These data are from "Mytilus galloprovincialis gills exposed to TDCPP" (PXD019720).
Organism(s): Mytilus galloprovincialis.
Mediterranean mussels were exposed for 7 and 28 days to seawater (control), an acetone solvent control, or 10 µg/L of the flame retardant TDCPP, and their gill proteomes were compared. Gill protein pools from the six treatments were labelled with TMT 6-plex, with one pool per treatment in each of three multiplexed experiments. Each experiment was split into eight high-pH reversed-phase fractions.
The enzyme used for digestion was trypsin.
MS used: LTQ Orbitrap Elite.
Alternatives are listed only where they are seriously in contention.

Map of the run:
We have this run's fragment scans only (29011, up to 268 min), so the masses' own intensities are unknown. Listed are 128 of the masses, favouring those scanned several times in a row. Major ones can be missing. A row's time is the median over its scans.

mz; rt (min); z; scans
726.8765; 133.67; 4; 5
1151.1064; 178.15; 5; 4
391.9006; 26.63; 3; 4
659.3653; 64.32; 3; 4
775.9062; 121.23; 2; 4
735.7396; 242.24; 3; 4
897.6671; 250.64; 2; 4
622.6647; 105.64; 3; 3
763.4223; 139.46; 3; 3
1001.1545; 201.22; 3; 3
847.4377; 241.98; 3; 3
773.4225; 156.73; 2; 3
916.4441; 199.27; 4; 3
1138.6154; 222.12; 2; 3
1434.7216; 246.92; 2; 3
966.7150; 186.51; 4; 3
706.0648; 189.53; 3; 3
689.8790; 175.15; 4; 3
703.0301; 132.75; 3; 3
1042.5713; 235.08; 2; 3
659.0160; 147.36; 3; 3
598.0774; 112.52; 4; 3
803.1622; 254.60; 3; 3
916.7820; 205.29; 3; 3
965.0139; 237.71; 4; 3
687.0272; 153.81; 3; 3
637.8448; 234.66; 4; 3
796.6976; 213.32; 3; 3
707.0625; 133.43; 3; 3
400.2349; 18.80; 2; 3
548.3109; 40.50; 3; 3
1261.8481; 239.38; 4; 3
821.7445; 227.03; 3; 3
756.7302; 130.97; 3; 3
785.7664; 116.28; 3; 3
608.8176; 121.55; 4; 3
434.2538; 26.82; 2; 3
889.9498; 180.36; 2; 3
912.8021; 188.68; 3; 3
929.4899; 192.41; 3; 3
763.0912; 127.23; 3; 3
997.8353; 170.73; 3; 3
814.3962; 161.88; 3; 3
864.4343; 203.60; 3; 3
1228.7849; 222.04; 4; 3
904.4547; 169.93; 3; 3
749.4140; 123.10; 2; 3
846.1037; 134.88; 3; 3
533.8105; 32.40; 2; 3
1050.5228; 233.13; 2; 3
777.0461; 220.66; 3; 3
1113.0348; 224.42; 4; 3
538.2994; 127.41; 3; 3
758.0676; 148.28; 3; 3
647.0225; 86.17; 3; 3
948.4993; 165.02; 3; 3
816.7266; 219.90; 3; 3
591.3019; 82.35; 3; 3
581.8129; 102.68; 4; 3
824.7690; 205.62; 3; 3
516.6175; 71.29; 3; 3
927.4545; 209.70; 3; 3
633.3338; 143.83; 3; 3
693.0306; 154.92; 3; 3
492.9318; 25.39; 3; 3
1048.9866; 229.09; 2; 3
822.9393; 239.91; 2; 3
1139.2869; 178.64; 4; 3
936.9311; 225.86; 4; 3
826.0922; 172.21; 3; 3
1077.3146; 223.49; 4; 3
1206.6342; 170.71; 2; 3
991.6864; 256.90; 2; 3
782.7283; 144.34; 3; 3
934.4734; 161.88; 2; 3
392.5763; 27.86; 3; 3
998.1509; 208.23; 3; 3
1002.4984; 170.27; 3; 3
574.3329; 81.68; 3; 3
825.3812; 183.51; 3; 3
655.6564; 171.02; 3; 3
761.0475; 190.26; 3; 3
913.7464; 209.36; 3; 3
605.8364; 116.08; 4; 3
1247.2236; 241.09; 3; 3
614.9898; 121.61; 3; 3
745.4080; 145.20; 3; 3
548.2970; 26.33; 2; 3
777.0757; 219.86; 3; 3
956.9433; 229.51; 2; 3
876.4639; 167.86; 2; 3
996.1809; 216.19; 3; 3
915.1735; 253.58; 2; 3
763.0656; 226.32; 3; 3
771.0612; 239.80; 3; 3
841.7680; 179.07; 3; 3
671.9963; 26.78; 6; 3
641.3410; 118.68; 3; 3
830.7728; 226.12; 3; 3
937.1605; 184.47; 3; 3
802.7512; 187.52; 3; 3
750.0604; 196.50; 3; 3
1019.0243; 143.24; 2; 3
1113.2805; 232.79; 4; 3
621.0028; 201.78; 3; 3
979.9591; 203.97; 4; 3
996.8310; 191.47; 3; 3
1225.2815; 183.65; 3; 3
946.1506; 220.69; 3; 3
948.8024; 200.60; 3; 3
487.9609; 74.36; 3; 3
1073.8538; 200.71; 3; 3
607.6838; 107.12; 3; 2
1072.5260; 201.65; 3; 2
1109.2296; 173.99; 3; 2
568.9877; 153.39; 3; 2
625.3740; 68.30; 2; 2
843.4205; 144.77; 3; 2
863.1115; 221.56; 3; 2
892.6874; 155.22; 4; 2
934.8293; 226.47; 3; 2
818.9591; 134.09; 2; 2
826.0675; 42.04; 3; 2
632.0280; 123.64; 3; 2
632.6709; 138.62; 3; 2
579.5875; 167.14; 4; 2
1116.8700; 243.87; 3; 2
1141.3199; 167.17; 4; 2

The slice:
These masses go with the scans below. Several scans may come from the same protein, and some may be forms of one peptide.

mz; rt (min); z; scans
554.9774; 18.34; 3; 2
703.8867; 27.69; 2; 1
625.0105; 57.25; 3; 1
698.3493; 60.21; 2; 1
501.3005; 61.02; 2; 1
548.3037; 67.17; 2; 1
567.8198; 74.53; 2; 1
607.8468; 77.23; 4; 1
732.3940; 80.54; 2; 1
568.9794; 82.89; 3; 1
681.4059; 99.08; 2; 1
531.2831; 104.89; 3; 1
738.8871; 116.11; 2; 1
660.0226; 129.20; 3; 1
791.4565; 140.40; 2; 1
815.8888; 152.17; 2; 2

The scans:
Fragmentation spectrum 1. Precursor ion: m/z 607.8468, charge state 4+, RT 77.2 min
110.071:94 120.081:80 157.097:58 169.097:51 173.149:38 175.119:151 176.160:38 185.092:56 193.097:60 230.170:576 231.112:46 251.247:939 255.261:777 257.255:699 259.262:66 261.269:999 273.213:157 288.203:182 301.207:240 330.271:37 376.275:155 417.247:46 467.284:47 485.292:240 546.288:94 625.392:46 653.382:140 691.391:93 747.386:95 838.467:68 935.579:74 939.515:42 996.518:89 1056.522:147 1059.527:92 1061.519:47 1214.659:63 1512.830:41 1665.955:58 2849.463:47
Sequence: [TMT6plex]-APSPAVEDGK[TMT6plex]K[TMT6plex]DEELR
Confidence in the match: firm, 99%
Runners-up: n/a
Source protein: General vesicular transport factor p115 (MGAL_10B080518, A0A8B6BYG9)
Peak annotations:
  230.170 cleaved tag
  301.207 b1
  485.292 b3
  288.203 y2
  273.213 a1
  175.119 y1
  653.382 b5
  546.288 y4
  996.518 b8
  467.284 b3-H2O
  417.247 y3

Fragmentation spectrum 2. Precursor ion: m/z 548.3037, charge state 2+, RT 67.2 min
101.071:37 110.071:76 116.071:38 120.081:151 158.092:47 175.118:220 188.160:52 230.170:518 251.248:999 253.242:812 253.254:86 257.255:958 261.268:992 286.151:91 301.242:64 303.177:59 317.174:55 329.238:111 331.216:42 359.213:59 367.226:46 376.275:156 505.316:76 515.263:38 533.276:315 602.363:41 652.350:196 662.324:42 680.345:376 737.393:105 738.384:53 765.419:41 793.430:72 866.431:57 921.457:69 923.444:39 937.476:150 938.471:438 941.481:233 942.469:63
Sequence: [TMT6plex]-ESSFIQR
Confidence in the match: good, 95%
Runners-up: n/a
Source protein: General vesicular transport factor p115 (MGAL_10B080518, A0A8B6BYG9)
Peak annotations:
  230.170 cleaved tag
  680.345 b4
  533.276 b3
  175.118 y1
  652.350 a4
  120.081 imm F
  737.393 y6
  286.151 y2-NH3
  793.430 b5
  303.177 y2
  359.213 b1
  317.174 y5-NH3++
  158.092 y1-NH3
  331.216 a1
  515.263 b3-H2O
  101.071 imm Q

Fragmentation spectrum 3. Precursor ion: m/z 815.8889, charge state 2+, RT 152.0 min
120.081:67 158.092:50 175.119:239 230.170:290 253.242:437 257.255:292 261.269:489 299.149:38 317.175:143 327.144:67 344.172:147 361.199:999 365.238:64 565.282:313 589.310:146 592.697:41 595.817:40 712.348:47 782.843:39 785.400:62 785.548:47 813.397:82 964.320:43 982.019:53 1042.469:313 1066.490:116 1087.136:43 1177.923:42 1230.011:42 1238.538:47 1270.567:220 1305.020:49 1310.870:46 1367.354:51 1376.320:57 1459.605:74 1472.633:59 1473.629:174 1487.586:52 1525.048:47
Sequence: [TMT6plex]-YGDFTNDIDWR
Confidence in the match: firm, 99%
Runners-up: n/a
Source protein: VWFA domain-containing protein (MGAL_10B022924, A0A8B6HIP6)
Peak annotations:
  361.199 y2
  1042.469 b7
  565.282 b3
  230.170 cleaved tag
  175.119 y1
  1270.567 b9
  344.172 y2-NH3
  589.310 y4
  1066.490 y8
  813.397 b5
  120.081 imm F
  365.238 a1
  785.400 a5
  158.092 y1-NH3
  712.348 b4
  1238.538 y10

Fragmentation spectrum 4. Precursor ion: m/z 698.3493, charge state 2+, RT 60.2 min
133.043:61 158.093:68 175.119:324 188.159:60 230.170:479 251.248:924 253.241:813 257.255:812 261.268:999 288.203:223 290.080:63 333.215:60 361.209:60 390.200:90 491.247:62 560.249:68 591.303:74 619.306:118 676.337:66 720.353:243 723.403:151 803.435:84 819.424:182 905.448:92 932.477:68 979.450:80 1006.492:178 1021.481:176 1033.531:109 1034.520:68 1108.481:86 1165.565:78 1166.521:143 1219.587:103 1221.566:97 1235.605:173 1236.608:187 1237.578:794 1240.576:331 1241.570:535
Sequence: [TMT6plex]-C[Carbamidomethyl]TQTVC[Carbamidomethyl]EIR
Confidence in the match: firm, 99%
Runners-up: n/a
Source protein: Receptor-interacting serine/threonine-protein kinase 5 (MGAL_10B022199, A0A8B6D3Z5)
Peak annotations:
  230.170 cleaved tag
  175.119 y1
  720.353 b4
  288.203 y2
  819.424 b5
  1006.492 y8
  619.306 b3
  1221.566 b8
  905.448 y7
  390.200 b1
  1108.481 b7
  979.450 b6
  591.303 a3
  560.249 y4-NH3
  158.093 y1-NH3
  676.337 y5
  491.247 b2
  133.043 imm C(cam)

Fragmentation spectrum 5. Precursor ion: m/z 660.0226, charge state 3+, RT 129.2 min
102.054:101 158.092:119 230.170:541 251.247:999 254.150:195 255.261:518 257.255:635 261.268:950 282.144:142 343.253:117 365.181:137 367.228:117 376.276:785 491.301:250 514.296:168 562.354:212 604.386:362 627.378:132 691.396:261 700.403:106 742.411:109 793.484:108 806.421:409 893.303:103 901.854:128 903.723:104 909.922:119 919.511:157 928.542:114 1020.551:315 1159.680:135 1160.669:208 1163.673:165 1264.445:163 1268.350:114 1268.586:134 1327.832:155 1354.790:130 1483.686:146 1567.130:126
Sequence: [TMT6plex]-HFIDDTTSEVLDK[TMT6plex]
Confidence in the match: firm, 99%
Runners-up: n/a
Source protein: Tumor necrosis factor alpha-induced protein 8-like protein (MGAL_10B030044, A0A8B6EHT2)
Peak annotations:
  376.276 y1
  230.170 cleaved tag
  806.421 y12++
  604.386 y3
  491.301 y2
  514.296 b2
  627.378 b3
  367.228 b1
  742.411 b4
  102.054 imm E

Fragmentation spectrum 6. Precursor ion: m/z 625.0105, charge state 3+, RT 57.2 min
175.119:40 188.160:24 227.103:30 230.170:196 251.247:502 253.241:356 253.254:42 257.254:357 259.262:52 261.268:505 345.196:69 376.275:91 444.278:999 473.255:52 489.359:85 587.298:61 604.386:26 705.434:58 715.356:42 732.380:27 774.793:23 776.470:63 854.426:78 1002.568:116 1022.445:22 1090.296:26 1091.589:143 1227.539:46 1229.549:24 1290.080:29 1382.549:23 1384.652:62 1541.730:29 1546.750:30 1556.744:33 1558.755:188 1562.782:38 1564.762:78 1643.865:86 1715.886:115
Sequence: [TMT6plex]-DQNQRPEATDIK[TMT6plex]
Confidence in the match: firm, 99%
Runners-up: n/a
Source protein: Receptor-interacting serine/threonine-protein kinase 5 (MGAL_10B022199, A0A8B6D3Z5)
Peak annotations:
  230.170 cleaved tag
  1002.568 y7
  376.275 y1
  489.359 y2
  854.426 b5-NH3
  345.196 b1
  776.470 y5
  1384.652 b10
  587.298 b3
  705.434 y4
  473.255 b2
  715.356 b4
  604.386 y3

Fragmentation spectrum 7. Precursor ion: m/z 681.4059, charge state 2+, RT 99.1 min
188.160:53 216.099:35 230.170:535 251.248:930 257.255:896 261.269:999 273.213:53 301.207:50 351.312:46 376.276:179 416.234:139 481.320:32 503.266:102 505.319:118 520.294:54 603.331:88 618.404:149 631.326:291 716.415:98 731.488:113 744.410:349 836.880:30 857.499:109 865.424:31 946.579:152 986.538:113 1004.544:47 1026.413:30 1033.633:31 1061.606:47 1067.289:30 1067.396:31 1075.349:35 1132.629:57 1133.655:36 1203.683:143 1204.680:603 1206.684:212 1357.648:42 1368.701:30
Sequence: [TMT6plex]-ADSQLLEK[TMT6plex]
Confidence in the match: firm, 99%
Runners-up: n/a
Source protein: Receptor-interacting serine/threonine-protein kinase 5 (MGAL_10B022199, A0A8B6D3Z5)
Peak annotations:
  230.170 cleaved tag
  744.410 b5
  631.326 b4
  376.276 y1
  946.579 y6
  618.404 y3
  416.234 b2
  505.319 y2
  731.488 y4
  986.538 b7
  857.499 b6
  503.266 b3
  716.415 a5
  603.331 a4
  273.213 a1
  301.207 b1
  1061.606 y7

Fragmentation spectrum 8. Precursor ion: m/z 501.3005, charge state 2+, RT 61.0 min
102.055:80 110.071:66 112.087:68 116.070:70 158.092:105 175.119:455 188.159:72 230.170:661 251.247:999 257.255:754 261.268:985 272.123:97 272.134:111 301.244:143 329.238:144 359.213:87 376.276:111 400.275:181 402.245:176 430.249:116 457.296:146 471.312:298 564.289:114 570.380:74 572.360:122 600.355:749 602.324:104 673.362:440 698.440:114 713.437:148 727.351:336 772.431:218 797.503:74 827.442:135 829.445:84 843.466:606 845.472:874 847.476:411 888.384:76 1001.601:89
Sequence: [TMT6plex]-VAAELNR
Confidence in the match: firm, 99%
Runners-up: n/a
Source protein: Receptor-interacting serine/threonine-protein kinase 5 (MGAL_10B022199, A0A8B6D3Z5)
Peak annotations:
  600.355 b4
  230.170 cleaved tag
  175.119 y1
  673.362 y6
  471.312 b3
  400.275 b2
  402.245 y3
  713.437 b5
  329.238 b1
  301.244 a1
  572.360 a4
  272.134 y2-NH3
  158.092 y1-NH3
  602.324 y5
  272.123 AAE internal
  102.055 imm E
  112.087 imm R-NH3

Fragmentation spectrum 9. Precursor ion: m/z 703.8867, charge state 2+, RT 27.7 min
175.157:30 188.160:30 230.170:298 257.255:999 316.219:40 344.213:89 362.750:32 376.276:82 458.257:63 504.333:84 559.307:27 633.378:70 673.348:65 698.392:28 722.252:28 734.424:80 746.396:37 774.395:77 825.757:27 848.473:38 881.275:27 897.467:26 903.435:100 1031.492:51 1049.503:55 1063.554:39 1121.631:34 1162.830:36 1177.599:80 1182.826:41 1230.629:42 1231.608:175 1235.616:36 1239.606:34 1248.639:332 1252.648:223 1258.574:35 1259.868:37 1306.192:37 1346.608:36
Sequence: [TMT6plex]-NNTNTEQK[TMT6plex]
Confidence in the match: firm, 99%
Runners-up: n/a
Source protein: Beta/gamma crystallin 'Greek key' domain-containing protein (MGAL_10B016810, A0A8B6BM26)
Peak annotations:
  230.170 cleaved tag
  903.435 b6
  344.213 b1
  504.333 y2
  376.276 y1
  734.424 y4
  774.395 b5
  633.378 y3
  673.348 b4
  458.257 b2
  1031.492 b7
  316.219 a1
  1063.554 y7
  848.473 y5
  746.396 a5
  559.307 b3

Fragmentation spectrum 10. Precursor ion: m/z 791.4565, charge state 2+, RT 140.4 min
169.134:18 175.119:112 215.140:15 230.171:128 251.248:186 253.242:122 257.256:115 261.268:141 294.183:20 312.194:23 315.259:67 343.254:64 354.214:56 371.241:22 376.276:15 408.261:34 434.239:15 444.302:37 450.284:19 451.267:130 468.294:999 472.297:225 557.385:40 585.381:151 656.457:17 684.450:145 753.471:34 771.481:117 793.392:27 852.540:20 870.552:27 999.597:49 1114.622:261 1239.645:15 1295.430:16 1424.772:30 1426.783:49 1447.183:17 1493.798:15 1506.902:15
Sequence: [TMT6plex]-LEIVSVEDPPVR
Confidence in the match: firm, 99%
Runners-up: n/a
Source protein: Electron transfer flavoprotein subunit beta (MGAL_10B014513, A0A8B6FWX7)
Peak annotations:
  468.294 y4
  1114.622 b8
  472.297 b2
  585.381 b3
  684.450 b4
  451.267 y4-NH3
  230.171 cleaved tag
  771.481 b5
  175.119 y1
  315.259 a1
  343.254 b1
  354.214 y3-NH3
  999.597 b7
  557.385 a3
  444.302 a2
  753.471 b5-H2O
  870.552 b6
  371.241 y3
  852.540 b6-H2O
  294.183 PPV internal
  450.284 y4-H2O
  656.457 a4

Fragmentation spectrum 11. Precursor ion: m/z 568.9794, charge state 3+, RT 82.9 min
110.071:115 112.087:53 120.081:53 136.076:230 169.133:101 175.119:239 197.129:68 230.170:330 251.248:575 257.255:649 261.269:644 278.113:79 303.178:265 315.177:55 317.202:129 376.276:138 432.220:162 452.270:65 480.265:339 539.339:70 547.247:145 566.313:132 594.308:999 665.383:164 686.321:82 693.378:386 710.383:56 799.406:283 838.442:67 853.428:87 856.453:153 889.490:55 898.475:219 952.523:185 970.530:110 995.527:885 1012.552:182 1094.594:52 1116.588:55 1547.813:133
Sequence: [TMT6plex]-SYNVPVIRDEQR
Confidence in the match: firm, 99%
Runners-up: n/a
Source protein: Uncharacterized protein (MGAL_10B077959, A0A8B6D786)
Peak annotations:
  594.308 b3
  995.527 y8-NH3
  693.378 b4
  480.265 b2
  230.170 cleaved tag
  799.406 y6-NH3
  303.178 y2
  175.119 y1
  136.076 imm Y
  898.475 y7-NH3
  1012.552 y8
  665.383 a4
  432.220 y3
  547.247 y4
  566.313 a3
  317.202 b1
  169.133 VP-CO internal
  686.321 y5-NH3
  278.113 YN internal
  197.129 VP internal
  452.270 a2
  710.383 PVIRDE internal
  889.490 b6
  112.087 imm R-NH3
  1094.594 y9-NH3

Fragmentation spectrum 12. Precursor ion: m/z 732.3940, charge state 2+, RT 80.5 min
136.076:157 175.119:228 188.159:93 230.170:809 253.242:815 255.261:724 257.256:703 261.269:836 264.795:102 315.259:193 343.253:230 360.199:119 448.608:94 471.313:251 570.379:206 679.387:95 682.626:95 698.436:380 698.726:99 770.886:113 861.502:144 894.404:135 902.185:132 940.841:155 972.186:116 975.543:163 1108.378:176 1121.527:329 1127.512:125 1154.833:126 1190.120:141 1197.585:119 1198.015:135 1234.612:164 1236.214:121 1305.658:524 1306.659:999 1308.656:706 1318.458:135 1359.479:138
Sequence: [TMT6plex]-LQVQYNEANR
Confidence in the match: firm, 99%
Runners-up: n/a
Source protein: General vesicular transport factor p115 (MGAL_10B080518, A0A8B6BYG9)
Peak annotations:
  230.170 cleaved tag
  698.436 b4
  1121.527 y9
  471.313 b2
  343.253 b1
  175.119 y1
  570.379 b3
  315.259 a1
  975.543 b6
  136.076 imm Y
  861.502 b5
  894.404 y7
  360.199 y3

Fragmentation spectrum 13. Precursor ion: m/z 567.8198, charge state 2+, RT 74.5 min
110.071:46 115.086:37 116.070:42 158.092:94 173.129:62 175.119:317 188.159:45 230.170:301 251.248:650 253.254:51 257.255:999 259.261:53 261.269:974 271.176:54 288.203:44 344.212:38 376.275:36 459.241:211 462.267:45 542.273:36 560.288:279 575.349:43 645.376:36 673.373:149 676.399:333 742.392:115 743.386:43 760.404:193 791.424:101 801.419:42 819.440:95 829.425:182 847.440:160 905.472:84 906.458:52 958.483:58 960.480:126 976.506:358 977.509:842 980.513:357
Sequence: [TMT6plex]-NDTLSSLR
Confidence in the match: firm, 99%
Runners-up: n/a
Source protein: Beta/gamma crystallin 'Greek key' domain-containing protein (MGAL_10B016810, A0A8B6BM26)
Peak annotations:
  676.399 y6
  175.119 y1
  230.170 cleaved tag
  560.288 b3
  459.241 b2
  760.404 b5
  829.425 b6-H2O
  847.440 b6
  673.373 b4
  742.392 b5-H2O
  791.424 y7
  819.440 a6
  158.092 y1-NH3
  271.176 y2-NH3
  462.267 y4
  288.203 y2
  575.349 y5
  344.212 b1
  542.273 b3-H2O
  645.376 a4

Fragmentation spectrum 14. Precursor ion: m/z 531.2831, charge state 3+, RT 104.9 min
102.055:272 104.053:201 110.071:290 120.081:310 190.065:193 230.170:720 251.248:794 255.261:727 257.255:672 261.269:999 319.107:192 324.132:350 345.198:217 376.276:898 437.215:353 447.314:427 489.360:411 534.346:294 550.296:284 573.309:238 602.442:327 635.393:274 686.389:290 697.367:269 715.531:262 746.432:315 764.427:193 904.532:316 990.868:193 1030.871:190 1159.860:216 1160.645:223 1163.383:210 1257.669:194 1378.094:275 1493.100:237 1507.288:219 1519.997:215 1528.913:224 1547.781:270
Sequence: EHGLIFMETSAK[TMT6plex]
Confidence in the match: firm, 99%
Runners-up: n/a
Source protein: Beta-galactosidase (MGAL_10B090828, A0A8B6G6H2)
Peak annotations:
  376.276 y1
  230.170 cleaved tag
  447.314 y2
  437.215 b4
  324.132 b3
  746.432 y5-H2O
  120.081 imm F
  534.346 y3
  110.071 imm H
  550.296 b5
  635.393 y4
  102.055 a1
  697.367 b6
  104.053 imm M
  764.427 y5

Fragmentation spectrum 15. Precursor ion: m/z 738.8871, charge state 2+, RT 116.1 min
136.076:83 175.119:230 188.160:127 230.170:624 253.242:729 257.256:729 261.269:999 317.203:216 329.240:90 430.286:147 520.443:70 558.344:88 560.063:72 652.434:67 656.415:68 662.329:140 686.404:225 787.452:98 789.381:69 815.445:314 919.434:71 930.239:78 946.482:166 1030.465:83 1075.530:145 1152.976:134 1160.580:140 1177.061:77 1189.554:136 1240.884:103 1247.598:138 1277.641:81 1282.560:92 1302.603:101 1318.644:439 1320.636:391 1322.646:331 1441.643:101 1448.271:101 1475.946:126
Sequence: [TMT6plex]-SLQQEMENLR
Confidence in the match: firm, 99%
Runners-up: n/a
Source protein: General vesicular transport factor p115 (MGAL_10B080518, A0A8B6BYG9)
Peak annotations:
  230.170 cleaved tag
  815.445 b5
  175.119 y1
  686.404 b4
  317.203 b1
  946.482 b6
  430.286 b2
  1075.530 b7
  1160.580 y9
  662.329 y5
  787.452 a5
  558.344 b3
  1030.465 y8-NH3
  919.434 y7

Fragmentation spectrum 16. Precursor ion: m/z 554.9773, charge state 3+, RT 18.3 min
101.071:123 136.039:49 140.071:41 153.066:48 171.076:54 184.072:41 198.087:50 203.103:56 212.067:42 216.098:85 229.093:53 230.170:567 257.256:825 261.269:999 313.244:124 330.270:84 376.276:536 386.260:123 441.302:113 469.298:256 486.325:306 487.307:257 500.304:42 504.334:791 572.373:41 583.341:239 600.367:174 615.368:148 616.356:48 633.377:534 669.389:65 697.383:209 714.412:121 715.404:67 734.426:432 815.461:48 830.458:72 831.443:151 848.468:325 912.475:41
Relative to scan 9, the neutral mass is about 256.15 Da heavier. Recurring here: that scan's y1, y2, y3, y4 and y5. Moved by the same mass: that scan's b1 to 600.367 (b3 here), b2 to 714.412 (b4 here), b3 to 815.461 (b5 here).
Sequence: QK[TMT6plex]NNTNTEQK[TMT6plex]
Confidence in the match: firm, 99%
Runners-up: n/a
Source protein: Beta/gamma crystallin 'Greek key' domain-containing protein (MGAL_10B016810, A0A8B6BM26)
Peak annotations:
  504.334 y2
  230.170 cleaved tag
  376.276 y1
  633.377 y3
  734.426 y4
  848.468 y5
  486.325 b2
  487.307 y2-NH3
  469.298 b2-NH3
  583.341 b3-NH3
  697.383 b4-NH3
  600.367 b3
  831.443 y5-NH3
  615.368 y3-H2O
  101.071 a1
  714.412 b4
  216.098 NT internal
  830.458 y5-H2O
  229.093 NN internal
  198.087 NT-H2O internal
  815.461 b5
  616.356 y3-NH3
  572.373 a3
  912.475 b6-NH3

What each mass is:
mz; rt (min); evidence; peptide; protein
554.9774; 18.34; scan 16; QK[TMT6plex]NNTNTEQK[TMT6plex]; Beta/gamma crystallin 'Greek key' domain-containing protein (A0A8B6BM26)
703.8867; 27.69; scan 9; [TMT6plex]-NNTNTEQK[TMT6plex]; Beta/gamma crystallin 'Greek key' domain-containing protein (A0A8B6BM26)
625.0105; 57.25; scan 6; [TMT6plex]-DQNQRPEATDIK[TMT6plex]; Receptor-interacting serine/threonine-protein kinase 5 (A0A8B6D3Z5)
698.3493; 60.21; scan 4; [TMT6plex]-C[Carbamidomethyl]TQTVC[Carbamidomethyl]EIR; Receptor-interacting serine/threonine-protein kinase 5 (A0A8B6D3Z5)
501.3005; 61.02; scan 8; [TMT6plex]-VAAELNR; Receptor-interacting serine/threonine-protein kinase 5 (A0A8B6D3Z5)
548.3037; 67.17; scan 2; [TMT6plex]-ESSFIQR; General vesicular transport factor p115 (A0A8B6BYG9)
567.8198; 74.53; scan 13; [TMT6plex]-NDTLSSLR; Beta/gamma crystallin 'Greek key' domain-containing protein (A0A8B6BM26)
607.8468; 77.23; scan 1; [TMT6plex]-APSPAVEDGK[TMT6plex]K[TMT6plex]DEELR; General vesicular transport factor p115 (A0A8B6BYG9)
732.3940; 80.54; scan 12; [TMT6plex]-LQVQYNEANR; General vesicular transport factor p115 (A0A8B6BYG9)
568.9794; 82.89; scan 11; [TMT6plex]-SYNVPVIRDEQR; Uncharacterized protein (A0A8B6D786)
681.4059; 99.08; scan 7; [TMT6plex]-ADSQLLEK[TMT6plex]; Receptor-interacting serine/threonine-protein kinase 5 (A0A8B6D3Z5)
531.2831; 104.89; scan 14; EHGLIFMETSAK[TMT6plex]; Beta-galactosidase (A0A8B6G6H2)
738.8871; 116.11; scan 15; [TMT6plex]-SLQQEMENLR; General vesicular transport factor p115 (A0A8B6BYG9)
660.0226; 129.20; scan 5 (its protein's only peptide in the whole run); [TMT6plex]-HFIDDTTSEVLDK[TMT6plex]; Tumor necrosis factor alpha-induced protein 8-like protein (A0A8B6EHT2) (rests on one peptide)
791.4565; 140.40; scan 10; [TMT6plex]-LEIVSVEDPPVR; Electron transfer flavoprotein subunit beta (A0A8B6FWX7)
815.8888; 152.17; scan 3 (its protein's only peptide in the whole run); [TMT6plex]-YGDFTNDIDWR; VWFA domain-containing protein (A0A8B6HIP6) (rests on one peptide)

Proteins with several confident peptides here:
- Scans 1, 2, 12 and 15: 4 peptides of General vesicular transport factor p115 (MGAL_10B080518, A0A8B6BYG9). These scans cover residues 252-258, 711-736 and 808-817 of its 947 residues.
- Scans 4, 6, 7 and 8: 4 peptides of Receptor-interacting serine/threonine-protein kinase 5 (MGAL_10B022199, A0A8B6D3Z5). These scans cover residues 158-166, 487-493, 625-632 and 945-956 of its 965 residues.
- Scans 9, 13 and 16: 3 peptides of Beta/gamma crystallin 'Greek key' domain-containing protein (MGAL_10B016810, A0A8B6BM26). These scans cover residues 182-189 and 226-235 of its 372 residues.